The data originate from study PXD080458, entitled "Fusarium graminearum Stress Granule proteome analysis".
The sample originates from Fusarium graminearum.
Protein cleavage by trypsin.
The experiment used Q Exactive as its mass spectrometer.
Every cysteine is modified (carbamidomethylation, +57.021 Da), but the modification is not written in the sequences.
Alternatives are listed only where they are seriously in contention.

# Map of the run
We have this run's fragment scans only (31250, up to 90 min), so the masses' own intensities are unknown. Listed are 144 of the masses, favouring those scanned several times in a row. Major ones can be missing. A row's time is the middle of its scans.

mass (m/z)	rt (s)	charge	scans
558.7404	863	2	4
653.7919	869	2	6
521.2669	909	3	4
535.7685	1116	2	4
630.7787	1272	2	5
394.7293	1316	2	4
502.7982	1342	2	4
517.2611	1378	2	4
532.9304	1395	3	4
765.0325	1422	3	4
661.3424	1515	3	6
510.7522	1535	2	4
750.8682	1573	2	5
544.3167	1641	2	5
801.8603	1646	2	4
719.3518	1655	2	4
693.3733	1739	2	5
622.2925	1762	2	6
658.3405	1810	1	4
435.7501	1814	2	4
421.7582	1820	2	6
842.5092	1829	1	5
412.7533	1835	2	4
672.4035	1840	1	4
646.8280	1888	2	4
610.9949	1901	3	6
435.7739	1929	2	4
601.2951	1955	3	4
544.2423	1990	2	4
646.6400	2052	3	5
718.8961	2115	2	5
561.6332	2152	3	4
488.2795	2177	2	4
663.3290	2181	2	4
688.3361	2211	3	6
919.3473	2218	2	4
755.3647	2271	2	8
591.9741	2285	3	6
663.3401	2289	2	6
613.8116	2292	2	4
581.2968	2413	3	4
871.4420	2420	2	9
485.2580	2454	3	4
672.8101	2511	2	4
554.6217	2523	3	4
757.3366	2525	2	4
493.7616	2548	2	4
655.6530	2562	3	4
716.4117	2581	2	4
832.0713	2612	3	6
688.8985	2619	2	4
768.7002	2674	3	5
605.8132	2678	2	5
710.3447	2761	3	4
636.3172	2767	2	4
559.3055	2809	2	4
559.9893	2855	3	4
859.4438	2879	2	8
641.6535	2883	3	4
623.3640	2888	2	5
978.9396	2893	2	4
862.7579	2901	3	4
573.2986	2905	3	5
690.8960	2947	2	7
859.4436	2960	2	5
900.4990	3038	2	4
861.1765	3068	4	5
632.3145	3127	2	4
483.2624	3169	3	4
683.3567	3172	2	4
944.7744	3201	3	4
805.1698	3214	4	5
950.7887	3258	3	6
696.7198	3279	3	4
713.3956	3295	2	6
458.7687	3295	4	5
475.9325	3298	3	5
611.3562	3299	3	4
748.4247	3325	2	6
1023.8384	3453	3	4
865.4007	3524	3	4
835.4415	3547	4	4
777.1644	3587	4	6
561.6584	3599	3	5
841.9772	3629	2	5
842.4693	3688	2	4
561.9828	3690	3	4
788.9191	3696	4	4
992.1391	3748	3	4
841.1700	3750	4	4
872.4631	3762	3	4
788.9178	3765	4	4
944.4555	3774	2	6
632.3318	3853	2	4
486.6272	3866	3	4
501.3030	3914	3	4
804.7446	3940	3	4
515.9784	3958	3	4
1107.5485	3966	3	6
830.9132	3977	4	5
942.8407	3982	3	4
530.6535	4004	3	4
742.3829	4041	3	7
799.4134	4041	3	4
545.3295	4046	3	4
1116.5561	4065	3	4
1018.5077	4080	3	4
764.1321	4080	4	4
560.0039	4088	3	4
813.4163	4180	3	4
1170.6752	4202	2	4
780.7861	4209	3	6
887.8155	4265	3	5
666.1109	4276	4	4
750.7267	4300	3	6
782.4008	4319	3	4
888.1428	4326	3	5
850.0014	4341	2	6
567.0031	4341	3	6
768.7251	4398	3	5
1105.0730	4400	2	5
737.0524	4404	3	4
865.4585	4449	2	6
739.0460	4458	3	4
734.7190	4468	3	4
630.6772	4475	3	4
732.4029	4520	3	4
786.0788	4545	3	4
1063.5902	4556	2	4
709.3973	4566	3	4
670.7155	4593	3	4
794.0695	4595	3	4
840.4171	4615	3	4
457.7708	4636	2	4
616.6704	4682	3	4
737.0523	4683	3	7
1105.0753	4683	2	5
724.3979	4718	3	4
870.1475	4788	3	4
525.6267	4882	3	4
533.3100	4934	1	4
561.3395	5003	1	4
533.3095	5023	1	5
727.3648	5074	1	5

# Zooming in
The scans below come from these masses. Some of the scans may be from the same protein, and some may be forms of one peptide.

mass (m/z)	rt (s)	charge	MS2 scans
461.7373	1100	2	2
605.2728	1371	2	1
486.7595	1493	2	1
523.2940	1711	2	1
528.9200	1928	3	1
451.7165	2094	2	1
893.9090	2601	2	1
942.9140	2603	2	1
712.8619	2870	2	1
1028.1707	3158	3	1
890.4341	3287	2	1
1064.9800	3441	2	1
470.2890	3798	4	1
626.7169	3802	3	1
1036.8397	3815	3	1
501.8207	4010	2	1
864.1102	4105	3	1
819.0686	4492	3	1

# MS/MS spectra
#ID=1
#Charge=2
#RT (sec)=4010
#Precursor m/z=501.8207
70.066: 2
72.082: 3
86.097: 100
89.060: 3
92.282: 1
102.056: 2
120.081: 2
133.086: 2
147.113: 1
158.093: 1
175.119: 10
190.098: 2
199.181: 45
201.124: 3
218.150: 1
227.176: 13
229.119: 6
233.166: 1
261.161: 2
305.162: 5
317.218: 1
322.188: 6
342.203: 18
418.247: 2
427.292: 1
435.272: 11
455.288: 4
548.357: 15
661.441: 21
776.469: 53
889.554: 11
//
First choice: LLDLLLFR (confident, 99%)
From: Mitochondrial chaperone BCS1 (FUG_LOCUS18533, A0A4E9D1F7, Gibberella zeae)
Peak assignments: 86.097: imm(L/I); 120.081: imm(F); 158.093: y1-NH3; 175.119: y1; 199.181: a2; 201.124: int LD-CO; 227.176: b2; 229.119: int LD; 233.166: int LF-CO; 261.161: int LF; 305.162: y2-NH3; 322.188: y2; 342.203: b3; 418.247: y3-NH3; 427.292: a4; 435.272: y3; 455.288: b4; 548.357: y4; 661.441: y5; 776.469: y6; 889.554: y7

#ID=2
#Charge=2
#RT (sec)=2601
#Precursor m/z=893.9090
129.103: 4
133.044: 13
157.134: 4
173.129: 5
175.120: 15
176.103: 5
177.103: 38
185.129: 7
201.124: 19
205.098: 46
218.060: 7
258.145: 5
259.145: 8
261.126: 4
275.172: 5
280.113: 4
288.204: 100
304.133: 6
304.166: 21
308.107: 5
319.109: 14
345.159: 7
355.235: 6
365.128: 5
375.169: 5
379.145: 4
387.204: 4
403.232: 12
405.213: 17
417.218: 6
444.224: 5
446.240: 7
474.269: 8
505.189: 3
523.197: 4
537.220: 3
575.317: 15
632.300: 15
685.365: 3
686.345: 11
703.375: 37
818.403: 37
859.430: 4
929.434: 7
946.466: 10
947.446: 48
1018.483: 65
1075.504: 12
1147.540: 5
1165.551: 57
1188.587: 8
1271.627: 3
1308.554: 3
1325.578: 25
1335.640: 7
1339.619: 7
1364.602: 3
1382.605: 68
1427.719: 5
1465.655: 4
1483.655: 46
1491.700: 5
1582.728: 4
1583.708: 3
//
First choice: GFVTGCFAEDQTADLR (confident, 99%)
From: Cytochrome b5 heme-binding domain-containing protein (MDCFG202_LOCUS546148, A0A9N8RPH8, Gibberella zeae)
Peak assignments: 133.044: imm(C(cam)); 173.129: int VT-CO; 175.120: y1; 177.103: a2; 201.124: int VT; 205.098: b2; 218.060: int GC; 258.145: int VTG; 280.113: int CF-CO; 288.204: y2; 304.166: b3; 308.107: int CF; 319.109: int TGC; 365.128: int GCF; 379.145: int CFA; 387.204: b4-H2O; 403.232: y3; 405.213: b4; 444.224: b5-H2O; 474.269: y4; 575.317: y5; 685.365: y6-H2O; 686.345: y6-NH3; 703.375: y6; 818.403: y7; 929.434: y8-H2O; 947.446: y8; 1018.483: y9; 1147.540: y10-H2O; 1165.551: y10; 1308.554: y11-NH3; 1325.578: y11; 1364.602: y12-H2O; 1382.605: y12; 1465.655: y13-H2O; 1483.655: y13; 1582.728: y14

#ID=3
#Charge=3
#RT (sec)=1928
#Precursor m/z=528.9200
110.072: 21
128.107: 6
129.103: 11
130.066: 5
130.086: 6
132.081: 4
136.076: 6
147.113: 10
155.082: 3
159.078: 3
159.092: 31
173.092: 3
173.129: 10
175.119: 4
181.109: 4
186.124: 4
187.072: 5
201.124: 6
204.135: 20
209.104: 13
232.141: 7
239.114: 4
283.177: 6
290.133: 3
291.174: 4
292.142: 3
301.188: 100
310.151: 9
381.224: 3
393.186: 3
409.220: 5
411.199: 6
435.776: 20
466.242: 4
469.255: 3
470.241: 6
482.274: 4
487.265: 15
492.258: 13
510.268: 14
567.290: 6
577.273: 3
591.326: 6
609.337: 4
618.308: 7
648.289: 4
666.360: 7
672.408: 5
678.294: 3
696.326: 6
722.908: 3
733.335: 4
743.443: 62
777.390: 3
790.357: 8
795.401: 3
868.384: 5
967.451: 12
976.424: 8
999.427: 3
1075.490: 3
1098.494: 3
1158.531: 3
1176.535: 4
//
First choice: VTAHTVGEGDMWPGK (confident, 99%)
From: Mitochondrial chaperone BCS1 (FUG_LOCUS18533, A0A4E9D1F7, Gibberella zeae)
Peak assignments: 110.072: imm(H); 129.103: y1-H2O; 130.086: y1-NH3; 147.113: y1; 155.082: int PG; 159.078: int GE-CO; 159.092: imm(W); 173.092: int TA; 173.129: a2; 181.109: int AH-CO; 186.124: y2-H2O; 187.072: int GE; 201.124: b2; 204.135: y2; 209.104: int AH; 239.114: int HT; 283.177: y3-H2O; 292.142: int TAH-H2O; 301.188: y3; 310.151: int TAH; 381.224: a4; 409.220: b4; 411.199: int TAHT; 469.255: y4-H2O; 470.241: y4-NH3; 482.274: a5; 487.265: y4; 492.258: b5-H2O; 510.268: b5; 591.326: b6-H2O; 609.337: b6; 618.308: y5; 666.360: b7; 733.335: y6; 777.390: b8-H2O; 790.357: y7; 795.401: b8; 967.451: b10; 976.424: y9; 1075.490: y10; 1098.494: b11; 1158.531: y11-H2O; 1176.535: y11

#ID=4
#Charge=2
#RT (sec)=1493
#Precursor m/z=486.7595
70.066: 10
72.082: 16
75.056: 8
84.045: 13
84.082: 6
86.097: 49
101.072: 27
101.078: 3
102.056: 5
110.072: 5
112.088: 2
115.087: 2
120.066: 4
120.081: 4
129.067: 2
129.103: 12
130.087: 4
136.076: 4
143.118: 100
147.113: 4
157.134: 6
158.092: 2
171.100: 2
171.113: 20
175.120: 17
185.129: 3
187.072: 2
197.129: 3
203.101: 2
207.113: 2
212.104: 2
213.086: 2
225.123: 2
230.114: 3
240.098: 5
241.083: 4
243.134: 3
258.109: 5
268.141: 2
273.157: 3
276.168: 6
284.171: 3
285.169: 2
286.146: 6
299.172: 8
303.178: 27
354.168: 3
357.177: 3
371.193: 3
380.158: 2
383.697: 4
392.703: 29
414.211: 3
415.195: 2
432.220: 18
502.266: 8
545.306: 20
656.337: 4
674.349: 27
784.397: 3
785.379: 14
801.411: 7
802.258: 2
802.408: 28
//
First choice: GIQELEQR (confident, 99%)
From: Mitochondrial chaperone BCS1 (FUG_LOCUS18533, A0A4E9D1F7, Gibberella zeae)
Peak assignments: 84.045: imm(E-H2O); 86.097: imm(L/I); 101.072: imm(Q); 102.056: imm(E); 112.088: imm(R-NH3); 143.118: a2; 158.092: y1-NH3; 171.113: b2; 175.120: y1; 225.123: int EL-H2O; 230.114: int QE-CO; 240.098: int QE-H2O; 243.134: int EL; 258.109: int QE; 273.157: y4^2; 285.169: y2-H2O; 299.172: b3; 303.178: y2; 371.193: int IQE; 392.703: y6-H2O^2; 414.211: y3-H2O; 415.195: y3-NH3; 432.220: y3; 545.306: y4; 656.337: y5-H2O; 674.349: y5; 784.397: y6-H2O; 785.379: y6-NH3; 802.408: y6

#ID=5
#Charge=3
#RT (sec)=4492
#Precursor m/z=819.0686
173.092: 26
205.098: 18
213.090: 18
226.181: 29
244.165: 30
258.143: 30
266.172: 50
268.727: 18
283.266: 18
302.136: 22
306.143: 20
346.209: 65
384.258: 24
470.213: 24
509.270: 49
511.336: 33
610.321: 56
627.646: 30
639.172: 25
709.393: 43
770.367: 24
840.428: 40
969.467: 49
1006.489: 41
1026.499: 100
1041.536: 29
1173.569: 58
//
First choice: TAELSQASFAYLFGEMVTYAQK (confident, 99%)
From: Mitochondrial chaperone BCS1 (FUG_LOCUS18533, A0A4E9D1F7, Gibberella zeae)
Peak assignments: 173.092: b2; 205.098: int FG; 258.143: y2-NH3; 302.136: b3; 346.209: y3; 509.270: y4; 610.321: y5; 709.393: y6; 770.367: b8-H2O; 840.428: y7; 969.467: y8; 1006.489: b10; 1026.499: y9; 1173.569: y10

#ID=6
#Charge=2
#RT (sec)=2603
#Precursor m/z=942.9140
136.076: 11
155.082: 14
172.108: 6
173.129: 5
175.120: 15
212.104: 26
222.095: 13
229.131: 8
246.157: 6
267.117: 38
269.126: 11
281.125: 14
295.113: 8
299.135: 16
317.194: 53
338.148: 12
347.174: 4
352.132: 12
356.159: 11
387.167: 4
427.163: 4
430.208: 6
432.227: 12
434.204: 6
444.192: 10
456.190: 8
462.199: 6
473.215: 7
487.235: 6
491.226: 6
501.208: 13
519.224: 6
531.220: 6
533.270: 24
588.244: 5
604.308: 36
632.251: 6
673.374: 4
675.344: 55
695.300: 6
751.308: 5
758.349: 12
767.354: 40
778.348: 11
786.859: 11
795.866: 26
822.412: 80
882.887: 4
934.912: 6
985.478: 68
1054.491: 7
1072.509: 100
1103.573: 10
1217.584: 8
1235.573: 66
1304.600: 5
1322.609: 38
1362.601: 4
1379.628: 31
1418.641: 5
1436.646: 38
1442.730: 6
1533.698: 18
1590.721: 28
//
First choice: MYGPGGSYSYFAATDAAR (confident, 99%)
From: Cytochrome b5 heme-binding domain-containing protein (MDCFG202_LOCUS546148, A0A9N8RPH8, Gibberella zeae)
Peak assignments: 136.076: imm(Y); 155.082: int GP; 175.120: y1; 212.104: int GPG; 229.131: y2-NH3; 246.157: y2; 267.117: a2; 269.126: int GPGG; 295.113: b2; 299.135: int PGGS; 317.194: y3; 352.132: b3; 462.199: int PGGSY; 533.270: y5; 604.308: y6; 632.251: b7-H2O; 675.344: y7; 758.349: y15-H2O^2; 767.354: y15^2; 786.859: y16-H2O^2; 795.866: y16^2; 822.412: y8; 985.478: y9; 1054.491: y10-H2O; 1072.509: y10; 1235.573: y11; 1304.600: y12-H2O; 1322.609: y12; 1362.601: y13-NH3; 1379.628: y13; 1418.641: y14-H2O; 1436.646: y14; 1533.698: y15; 1590.721: y16

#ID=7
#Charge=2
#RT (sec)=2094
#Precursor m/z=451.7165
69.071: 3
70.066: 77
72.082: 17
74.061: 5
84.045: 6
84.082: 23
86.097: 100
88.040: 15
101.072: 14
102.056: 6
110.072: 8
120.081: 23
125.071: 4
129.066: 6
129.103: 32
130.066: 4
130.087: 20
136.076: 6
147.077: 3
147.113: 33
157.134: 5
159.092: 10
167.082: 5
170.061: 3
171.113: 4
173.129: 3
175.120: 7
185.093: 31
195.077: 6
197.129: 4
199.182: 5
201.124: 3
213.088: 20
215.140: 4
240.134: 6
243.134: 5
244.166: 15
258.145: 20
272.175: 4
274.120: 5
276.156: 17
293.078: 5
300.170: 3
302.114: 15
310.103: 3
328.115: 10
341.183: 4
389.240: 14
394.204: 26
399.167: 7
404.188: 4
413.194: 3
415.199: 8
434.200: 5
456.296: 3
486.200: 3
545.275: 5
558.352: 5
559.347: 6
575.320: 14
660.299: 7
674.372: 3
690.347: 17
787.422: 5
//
First choice: DPDWLEK (confident, 99%)
From: Cytochrome b5 heme-binding domain-containing protein (MDCFG202_LOCUS546148, A0A9N8RPH8, Gibberella zeae)
Peak assignments: 70.066: imm(P); 84.045: imm(E-H2O); 84.082: imm(K-NH3); 86.097: imm(L/I); 88.040: a1; 102.056: imm(E); 129.103: y1-H2O; 130.087: y1-NH3; 147.113: y1; 159.092: imm(W); 185.093: a2; 195.077: b2-H2O; 213.088: b2; 215.140: int LE-CO; 243.134: int LE; 258.145: y2-H2O; 272.175: int WL-CO; 274.120: int DW-CO; 276.156: y2; 300.170: int WL; 302.114: int DW; 310.103: b3-H2O; 328.115: b3; 389.240: y3; 394.204: y6^2; 399.167: int PDW; 415.199: int DWL; 575.320: y4; 690.347: y5

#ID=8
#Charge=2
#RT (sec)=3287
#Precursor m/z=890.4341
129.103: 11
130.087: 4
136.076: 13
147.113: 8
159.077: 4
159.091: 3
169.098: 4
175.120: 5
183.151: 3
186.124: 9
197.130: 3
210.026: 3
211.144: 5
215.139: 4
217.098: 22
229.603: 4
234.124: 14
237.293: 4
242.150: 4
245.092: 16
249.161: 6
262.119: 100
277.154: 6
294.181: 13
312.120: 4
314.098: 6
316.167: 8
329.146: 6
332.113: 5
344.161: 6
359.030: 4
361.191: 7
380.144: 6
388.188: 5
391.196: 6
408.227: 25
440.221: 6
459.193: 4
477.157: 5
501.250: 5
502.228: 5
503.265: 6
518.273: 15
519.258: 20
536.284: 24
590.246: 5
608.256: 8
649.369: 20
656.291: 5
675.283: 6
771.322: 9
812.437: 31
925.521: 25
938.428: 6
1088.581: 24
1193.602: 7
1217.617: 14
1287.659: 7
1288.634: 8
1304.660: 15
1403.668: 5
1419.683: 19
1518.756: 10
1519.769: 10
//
First choice: unidentified

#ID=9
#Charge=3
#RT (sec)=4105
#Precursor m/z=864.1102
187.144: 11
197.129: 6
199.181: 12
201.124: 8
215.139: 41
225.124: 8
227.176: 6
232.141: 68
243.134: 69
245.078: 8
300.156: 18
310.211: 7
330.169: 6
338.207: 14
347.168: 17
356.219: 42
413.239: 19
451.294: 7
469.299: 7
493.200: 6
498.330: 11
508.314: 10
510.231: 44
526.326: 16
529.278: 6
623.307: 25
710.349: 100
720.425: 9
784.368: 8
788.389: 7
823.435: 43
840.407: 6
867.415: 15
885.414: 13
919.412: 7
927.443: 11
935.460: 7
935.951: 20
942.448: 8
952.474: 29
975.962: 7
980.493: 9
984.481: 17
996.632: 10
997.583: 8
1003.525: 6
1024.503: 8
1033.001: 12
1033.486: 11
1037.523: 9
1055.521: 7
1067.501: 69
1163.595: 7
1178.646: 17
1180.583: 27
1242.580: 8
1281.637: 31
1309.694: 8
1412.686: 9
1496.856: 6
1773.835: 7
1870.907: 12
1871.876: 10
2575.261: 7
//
First choice: ELILGPPPPTYMTLDELSLYDGR (confident, 99%)
From: Cytochrome b5 heme-binding domain-containing protein (MDCFG202_LOCUS546148, A0A9N8RPH8, Gibberella zeae)
Peak assignments: 199.181: int LI-CO; 201.124: int LS; 215.139: a2; 225.124: b2-H2O; 227.176: int LI; 232.141: y2; 243.134: b2; 245.078: int DE; 330.169: int TLD; 338.207: b3-H2O; 347.168: y3; 356.219: b3; 451.294: b4-H2O; 469.299: b4; 493.200: y4-NH3; 498.330: a5; 508.314: b5-H2O; 510.231: y4; 526.326: b5; 623.307: y5; 710.349: y6; 720.425: b7; 823.435: y7; 927.443: y16-NH3^2; 935.460: y8-NH3; 935.951: y16^2; 952.474: y8; 975.962: y17-NH3^2; 984.481: y17^2; 997.583: b10-H2O; 1024.503: y18-NH3^2; 1033.001: y18^2; 1067.501: y9; 1178.646: b11; 1180.583: y10; 1281.637: y11; 1309.694: b12; 1412.686: y12; 1773.835: y15; 1870.907: y16

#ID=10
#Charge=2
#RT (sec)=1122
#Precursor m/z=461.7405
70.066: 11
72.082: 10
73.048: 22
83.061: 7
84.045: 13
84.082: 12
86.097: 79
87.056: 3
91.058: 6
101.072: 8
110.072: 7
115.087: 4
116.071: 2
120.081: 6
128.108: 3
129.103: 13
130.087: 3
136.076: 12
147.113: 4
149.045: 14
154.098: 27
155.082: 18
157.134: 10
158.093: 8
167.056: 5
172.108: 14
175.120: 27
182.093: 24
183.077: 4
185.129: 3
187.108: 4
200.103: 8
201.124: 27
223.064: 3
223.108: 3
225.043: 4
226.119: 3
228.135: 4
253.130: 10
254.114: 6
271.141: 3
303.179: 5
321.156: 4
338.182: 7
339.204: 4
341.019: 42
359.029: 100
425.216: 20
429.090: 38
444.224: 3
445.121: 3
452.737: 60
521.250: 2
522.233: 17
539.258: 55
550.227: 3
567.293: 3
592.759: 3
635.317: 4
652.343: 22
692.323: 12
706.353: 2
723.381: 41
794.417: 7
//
First choice: QAALNSYR (confident, 99%)
From: AAA+ ATPase domain-containing protein (FUG_LOCUS257680, A0A2H3GAD3, Gibberella zeae)
Peak assignments: 84.045: imm(Q-NH3); 86.097: imm(L/I); 87.056: imm(N); 101.072: a1; 136.076: imm(Y); 157.134: int AL-CO; 158.093: y1-NH3; 172.108: a2; 175.120: y1; 182.093: b2-H2O; 183.077: b2-NH3; 185.129: int AL; 200.103: b2; 228.135: int LN; 253.130: b3-H2O; 254.114: b3-NH3; 271.141: b3; 321.156: y2-NH3; 338.182: y2; 425.216: y3; 452.737: parent-H2O^2; 521.250: y4-H2O; 522.233: y4-NH3; 539.258: y4; 567.293: b6-H2O; 635.317: y5-NH3; 652.343: y5; 706.353: y6-NH3; 723.381: y6; 794.417: y7

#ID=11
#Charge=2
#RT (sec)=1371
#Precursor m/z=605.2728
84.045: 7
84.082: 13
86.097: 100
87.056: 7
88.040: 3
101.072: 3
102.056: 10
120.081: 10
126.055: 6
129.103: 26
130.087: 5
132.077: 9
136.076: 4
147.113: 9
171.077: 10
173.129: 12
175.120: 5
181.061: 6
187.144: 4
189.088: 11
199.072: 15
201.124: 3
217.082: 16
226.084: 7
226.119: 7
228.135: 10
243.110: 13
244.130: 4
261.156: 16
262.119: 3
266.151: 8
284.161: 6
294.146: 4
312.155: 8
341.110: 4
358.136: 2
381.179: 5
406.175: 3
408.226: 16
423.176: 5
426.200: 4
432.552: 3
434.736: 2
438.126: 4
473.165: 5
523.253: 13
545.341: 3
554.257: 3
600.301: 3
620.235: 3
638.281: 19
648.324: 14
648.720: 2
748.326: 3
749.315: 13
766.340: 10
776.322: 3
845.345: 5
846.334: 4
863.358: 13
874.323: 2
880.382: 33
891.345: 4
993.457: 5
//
First choice: ESINQDDFNK (confident, 99%)
From: AAA+ ATPase domain-containing protein (FUG_LOCUS257680, A0A2H3GAD3, Gibberella zeae)
Peak assignments: 84.045: imm(E-H2O); 84.082: imm(K-NH3); 86.097: imm(L/I); 87.056: imm(N); 88.040: imm(D); 101.072: imm(Q); 102.056: a1; 120.081: imm(F); 129.103: y1-H2O; 130.087: y1-NH3; 147.113: y1; 173.129: int SI-CO; 189.088: a2; 199.072: b2-H2O; 201.124: int SI; 217.082: b2; 228.135: int IN; 243.110: int NQ; 244.130: y2-NH3; 261.156: y2; 262.119: int FN; 312.155: b3-H2O; 358.136: int NQD; 408.226: y3; 426.200: b4-H2O; 473.165: int NQDD; 523.253: y4; 554.257: b5-H2O; 638.281: y5; 748.326: y6-H2O; 749.315: y6-NH3; 766.340: y6; 863.358: y7-NH3; 880.382: y7

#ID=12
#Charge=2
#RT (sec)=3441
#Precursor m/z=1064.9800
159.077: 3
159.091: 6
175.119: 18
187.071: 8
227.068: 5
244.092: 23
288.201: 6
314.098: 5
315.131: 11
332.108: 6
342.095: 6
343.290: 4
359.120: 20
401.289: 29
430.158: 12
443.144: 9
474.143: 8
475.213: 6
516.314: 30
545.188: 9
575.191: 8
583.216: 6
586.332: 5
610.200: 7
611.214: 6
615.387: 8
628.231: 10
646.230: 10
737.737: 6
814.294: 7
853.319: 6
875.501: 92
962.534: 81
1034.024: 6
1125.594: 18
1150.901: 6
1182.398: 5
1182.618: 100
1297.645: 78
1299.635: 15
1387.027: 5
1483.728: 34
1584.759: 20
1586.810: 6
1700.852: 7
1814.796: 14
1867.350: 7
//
First choice: ADQDDTWDGYSPYVDILR (confident, 99%)
From: Cytochrome b5 heme-binding domain-containing protein (MDCFG202_LOCUS546148, A0A9N8RPH8, Gibberella zeae)
Peak assignments: 159.077: a2; 159.091: imm(W); 175.119: y1; 187.071: b2; 244.092: int DQ; 288.201: y2; 314.098: int DDT-H2O; 315.131: b3; 332.108: int DDT; 359.120: int DQD; 401.289: y3; 430.158: b4; 516.314: y4; 545.188: b5; 615.387: y5; 646.230: b6; 814.294: b7-H2O; 875.501: y7; 962.534: y8; 1125.594: y9; 1182.618: y10; 1297.645: y11; 1483.728: y12; 1584.759: y13

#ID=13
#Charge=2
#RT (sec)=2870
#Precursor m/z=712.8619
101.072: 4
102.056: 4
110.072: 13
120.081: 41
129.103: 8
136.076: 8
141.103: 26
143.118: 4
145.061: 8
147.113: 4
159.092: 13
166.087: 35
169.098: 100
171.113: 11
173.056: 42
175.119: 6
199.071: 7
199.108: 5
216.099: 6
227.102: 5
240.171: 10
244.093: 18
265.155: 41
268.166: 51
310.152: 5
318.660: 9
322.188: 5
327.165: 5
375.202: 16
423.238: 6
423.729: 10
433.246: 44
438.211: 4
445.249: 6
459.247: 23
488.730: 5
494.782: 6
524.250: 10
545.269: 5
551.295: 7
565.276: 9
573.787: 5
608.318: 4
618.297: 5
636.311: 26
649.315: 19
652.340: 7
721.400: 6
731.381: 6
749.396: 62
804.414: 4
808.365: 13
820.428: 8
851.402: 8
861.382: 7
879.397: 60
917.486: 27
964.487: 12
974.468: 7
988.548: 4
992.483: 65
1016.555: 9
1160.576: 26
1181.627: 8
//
First choice: no reliable match

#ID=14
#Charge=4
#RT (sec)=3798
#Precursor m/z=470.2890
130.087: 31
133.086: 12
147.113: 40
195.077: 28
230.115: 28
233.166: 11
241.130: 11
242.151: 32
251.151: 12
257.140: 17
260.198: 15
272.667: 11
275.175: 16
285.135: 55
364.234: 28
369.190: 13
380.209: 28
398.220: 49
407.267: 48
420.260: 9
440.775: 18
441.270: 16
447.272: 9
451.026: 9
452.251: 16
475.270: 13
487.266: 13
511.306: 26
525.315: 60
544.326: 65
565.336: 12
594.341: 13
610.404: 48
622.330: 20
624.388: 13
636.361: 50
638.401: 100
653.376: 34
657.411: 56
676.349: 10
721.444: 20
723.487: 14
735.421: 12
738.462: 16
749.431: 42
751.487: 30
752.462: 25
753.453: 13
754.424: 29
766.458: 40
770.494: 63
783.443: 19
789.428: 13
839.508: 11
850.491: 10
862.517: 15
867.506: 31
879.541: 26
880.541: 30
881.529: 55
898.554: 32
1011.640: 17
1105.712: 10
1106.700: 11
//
First choice: TQTRPLGIIQLLHFIK (confident, 99%)
From: Mitochondrial chaperone BCS1 (FUG_LOCUS18533, A0A4E9D1F7, Gibberella zeae)
Peak assignments: 130.087: y1-NH3; 147.113: y1; 230.115: b2; 260.198: y2; 272.667: y4^2; 364.234: int LLH; 398.220: int LHF; 407.267: y3; 441.270: y7-NH3^2; 487.266: b4; 511.306: int LLHF; 544.326: y4; 657.411: y5; 754.424: b7; 770.494: y6; 839.508: a8; 867.506: b8; 880.541: y15-NH3^2; 881.529: y7-NH3; 898.554: y7; 1011.640: y8

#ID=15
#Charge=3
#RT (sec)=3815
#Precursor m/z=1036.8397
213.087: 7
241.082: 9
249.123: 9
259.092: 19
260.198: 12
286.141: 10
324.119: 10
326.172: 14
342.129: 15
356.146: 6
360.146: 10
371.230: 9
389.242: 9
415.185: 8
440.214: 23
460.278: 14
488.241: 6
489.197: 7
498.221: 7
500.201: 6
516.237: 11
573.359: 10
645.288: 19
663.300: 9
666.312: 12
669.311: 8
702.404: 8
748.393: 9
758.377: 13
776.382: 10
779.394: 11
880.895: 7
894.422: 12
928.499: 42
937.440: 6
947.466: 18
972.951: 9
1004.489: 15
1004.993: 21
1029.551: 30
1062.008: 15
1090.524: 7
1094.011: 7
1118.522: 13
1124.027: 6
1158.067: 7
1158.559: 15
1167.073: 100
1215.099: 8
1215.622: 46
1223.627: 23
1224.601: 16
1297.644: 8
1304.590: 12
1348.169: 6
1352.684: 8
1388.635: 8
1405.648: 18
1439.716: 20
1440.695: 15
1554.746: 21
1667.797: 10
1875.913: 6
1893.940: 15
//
First choice: GVEETFLPIDNPEIDSHWTPEELAELK (confident, 99%)
From: Cytochrome b5 heme-binding domain-containing protein (MDCFG202_LOCUS546148, A0A9N8RPH8, Gibberella zeae)
Peak assignments: 241.082: int EE-H2O; 249.123: int TF; 259.092: int EE; 260.198: y2; 286.141: b3; 326.172: int PID; 356.146: int PEE; 371.230: y3-H2O; 389.242: y3; 415.185: b4; 440.214: int PIDN; 460.278: y4; 498.221: b5-H2O; 516.237: b5; 573.359: y5; 645.288: b6-H2O; 663.300: b6; 666.312: int PIDNPE; 669.311: int PEELAE; 702.404: y6; 748.393: a7; 758.377: b7-H2O; 776.382: b7; 928.499: y8; 947.466: y16^2; 1004.489: y17^2; 1004.993: y17^2 iso1; 1029.551: y9; 1062.008: y18^2; 1158.067: y20-H2O^2; 1158.559: y20-NH3^2; 1167.073: y20^2; 1215.099: y21-NH3^2; 1215.622: y10; 1223.627: y21^2; 1352.684: y11; 1439.716: y12; 1554.746: b14; 1875.913: b17-H2O; 1893.940: y16

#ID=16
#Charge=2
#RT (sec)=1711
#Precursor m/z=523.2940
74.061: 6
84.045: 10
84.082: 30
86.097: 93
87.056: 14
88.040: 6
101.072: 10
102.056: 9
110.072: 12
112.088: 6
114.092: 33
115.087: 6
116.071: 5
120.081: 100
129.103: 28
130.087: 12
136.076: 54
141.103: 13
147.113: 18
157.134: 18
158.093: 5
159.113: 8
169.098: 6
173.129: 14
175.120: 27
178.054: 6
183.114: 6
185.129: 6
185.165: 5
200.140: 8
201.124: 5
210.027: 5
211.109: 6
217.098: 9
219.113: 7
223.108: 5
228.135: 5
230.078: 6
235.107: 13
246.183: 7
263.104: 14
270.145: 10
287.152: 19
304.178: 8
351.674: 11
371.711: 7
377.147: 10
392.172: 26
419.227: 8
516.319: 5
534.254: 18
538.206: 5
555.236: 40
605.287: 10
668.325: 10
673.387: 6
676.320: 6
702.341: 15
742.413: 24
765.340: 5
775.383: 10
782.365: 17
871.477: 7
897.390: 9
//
First choice: FRPEVLER (probable, 95%)
From: Mitochondrial chaperone BCS1 (FUG_LOCUS18533, A0A4E9D1F7, Gibberella zeae)
Peak assignments: 84.045: imm(E-H2O); 86.097: imm(L/I); 102.056: imm(E); 112.088: imm(R-NH3); 120.081: imm(F); 158.093: y1-NH3; 175.120: y1; 287.152: b2-NH3; 304.178: b2; 371.711: b6^2; 516.319: y4; 742.413: b6; 871.477: b7

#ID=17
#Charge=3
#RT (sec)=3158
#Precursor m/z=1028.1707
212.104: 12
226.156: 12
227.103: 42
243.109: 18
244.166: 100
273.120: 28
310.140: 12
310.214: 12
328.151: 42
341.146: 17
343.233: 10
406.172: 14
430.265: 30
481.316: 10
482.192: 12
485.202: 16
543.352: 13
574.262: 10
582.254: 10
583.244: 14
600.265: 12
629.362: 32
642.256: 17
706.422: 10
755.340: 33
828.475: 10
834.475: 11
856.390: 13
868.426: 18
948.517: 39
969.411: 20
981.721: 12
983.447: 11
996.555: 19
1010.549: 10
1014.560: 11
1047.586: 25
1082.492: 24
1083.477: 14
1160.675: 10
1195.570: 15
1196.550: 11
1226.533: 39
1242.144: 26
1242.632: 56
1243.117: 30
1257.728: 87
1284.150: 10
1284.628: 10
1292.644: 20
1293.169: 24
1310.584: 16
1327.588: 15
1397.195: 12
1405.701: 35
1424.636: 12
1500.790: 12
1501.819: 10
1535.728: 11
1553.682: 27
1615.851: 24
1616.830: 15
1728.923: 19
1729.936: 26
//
First choice: SANPETPDEYHIIDNEPLVNQYISVPK (confident, 99%)
From: Mitochondrial chaperone BCS1 (FUG_LOCUS18533, A0A4E9D1F7, Gibberella zeae)
Peak assignments: 212.104: int NP; 226.156: y2-H2O; 227.103: int PE; 243.109: int NQ; 244.166: y2; 273.120: b3; 310.140: int PET-H2O; 310.214: int PLV; 328.151: int PET; 341.146: int NPE; 343.233: y3; 406.172: int NQY; 430.265: y4; 482.192: b5-NH3; 543.352: y5; 582.254: b6-H2O; 583.244: b6-NH3; 600.265: b6; 629.362: y11^2; 642.256: int PDEYH; 706.422: y6; 755.340: int PDEYHI; 834.475: y7; 948.517: y8; 1047.586: y9; 1160.675: y10; 1242.144: y21^2; 1257.728: y11; 1284.150: y22-NH3^2; 1292.644: y22^2; 1397.195: y24-NH3^2; 1405.701: y24^2; 1500.790: y13; 1615.851: y14; 1728.923: y15; 1729.936: y15 iso1

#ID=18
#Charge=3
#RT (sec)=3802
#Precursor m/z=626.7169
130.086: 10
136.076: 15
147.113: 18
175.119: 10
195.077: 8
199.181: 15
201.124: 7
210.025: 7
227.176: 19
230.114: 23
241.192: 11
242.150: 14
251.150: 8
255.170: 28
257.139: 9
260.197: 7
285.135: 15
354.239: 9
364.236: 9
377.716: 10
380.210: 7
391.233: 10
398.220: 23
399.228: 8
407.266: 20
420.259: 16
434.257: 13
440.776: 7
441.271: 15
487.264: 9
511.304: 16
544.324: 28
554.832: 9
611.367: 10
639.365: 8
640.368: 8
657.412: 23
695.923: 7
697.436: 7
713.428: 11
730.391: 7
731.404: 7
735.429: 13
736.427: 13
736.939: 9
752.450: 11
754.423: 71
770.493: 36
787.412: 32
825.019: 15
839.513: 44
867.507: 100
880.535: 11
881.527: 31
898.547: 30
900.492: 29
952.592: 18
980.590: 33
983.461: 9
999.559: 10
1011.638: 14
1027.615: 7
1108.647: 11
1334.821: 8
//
The same neutral mass as scan 14, in a different charge state and at about the same time. The peaks in common include that scan's y1, y2, y3, y4, y5, y6, y7 and y8.
First choice: TQTRPLGIIQLLHFIK (confident, 99%)
From: Mitochondrial chaperone BCS1 (FUG_LOCUS18533, A0A4E9D1F7, Gibberella zeae)
Peak assignments: 130.086: y1-NH3; 147.113: y1; 199.181: int II-CO; 227.176: int II; 230.114: b2; 242.150: int IQ; 251.150: int LH; 257.139: int HF-CO; 260.197: y2; 285.135: int HF; 364.236: int LLH; 377.716: b7^2; 398.220: int LHF; 407.266: y3; 434.257: b8^2; 441.271: y7-NH3^2; 487.264: b4; 511.304: int LLHF; 544.324: y4; 554.832: b10^2; 611.367: b11^2; 657.412: y5; 754.423: b7; 770.493: y6; 825.019: y14^2; 839.513: a8; 867.507: b8; 880.535: y15-NH3^2; 881.527: y7-NH3; 898.547: y7; 952.592: a9; 980.590: b9; 1011.638: y8; 1108.647: b10; 1334.821: b12

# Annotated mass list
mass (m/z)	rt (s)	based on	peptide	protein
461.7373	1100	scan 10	QAALNSYR	AAA+ ATPase domain-containing protein (A0A2H3GAD3)
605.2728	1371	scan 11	ESINQDDFNK	AAA+ ATPase domain-containing protein (A0A2H3GAD3)
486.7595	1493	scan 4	GIQELEQR	Mitochondrial chaperone BCS1 (A0A4E9D1F7)
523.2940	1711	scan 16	FRPEVLER	Mitochondrial chaperone BCS1 (A0A4E9D1F7)
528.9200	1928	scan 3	VTAHTVGEGDMWPGK	Mitochondrial chaperone BCS1 (A0A4E9D1F7)
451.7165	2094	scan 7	DPDWLEK	Cytochrome b5 heme-binding domain-containing protein (A0A9N8RPH8)
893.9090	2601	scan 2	GFVTGCFAEDQTADLR	Cytochrome b5 heme-binding domain-containing protein (A0A9N8RPH8)
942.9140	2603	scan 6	MYGPGGSYSYFAATDAAR	Cytochrome b5 heme-binding domain-containing protein (A0A9N8RPH8)
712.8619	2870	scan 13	unlabelled	-
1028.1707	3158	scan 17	SANPETPDEYHIIDNEPLVNQYISVPK	Mitochondrial chaperone BCS1 (A0A4E9D1F7)
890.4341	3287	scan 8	unlabelled	-
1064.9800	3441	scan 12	ADQDDTWDGYSPYVDILR	Cytochrome b5 heme-binding domain-containing protein (A0A9N8RPH8)
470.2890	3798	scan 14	TQTRPLGIIQLLHFIK	Mitochondrial chaperone BCS1 (A0A4E9D1F7)
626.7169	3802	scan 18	TQTRPLGIIQLLHFIK	Mitochondrial chaperone BCS1 (A0A4E9D1F7)
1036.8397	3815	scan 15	GVEETFLPIDNPEIDSHWTPEELAELK	Cytochrome b5 heme-binding domain-containing protein (A0A9N8RPH8)
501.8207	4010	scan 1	LLDLLLFR	Mitochondrial chaperone BCS1 (A0A4E9D1F7)
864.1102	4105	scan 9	ELILGPPPPTYMTLDELSLYDGR	Cytochrome b5 heme-binding domain-containing protein (A0A9N8RPH8)
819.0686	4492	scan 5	TAELSQASFAYLFGEMVTYAQK	Mitochondrial chaperone BCS1 (A0A4E9D1F7)

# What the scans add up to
- Scans 1, 3, 4, 5, 14, 16, 17 and 18: 7 peptides of Mitochondrial chaperone BCS1 (FUG_LOCUS18533, A0A4E9D1F7, Gibberella zeae). These scans cover residues 675-696, 700-707, 719-726, 731-746, 764-790, 818-832 and 839-846 of its 853 residues.
- Scans 2, 6, 7, 9, 12 and 15: 6 peptides of Cytochrome b5 heme-binding domain-containing protein (MDCFG202_LOCUS546148, A0A9N8RPH8, Gibberella zeae). These scans cover residues 40-57, 97-119, 142-202 and 239-245 of its 269 residues.
- Scans 10 and 11: 2 peptides of AAA+ ATPase domain-containing protein (FUG_LOCUS257680, A0A2H3GAD3, Gibberella zeae). These scans cover residues 8-15 and 362-371 of its 391 residues.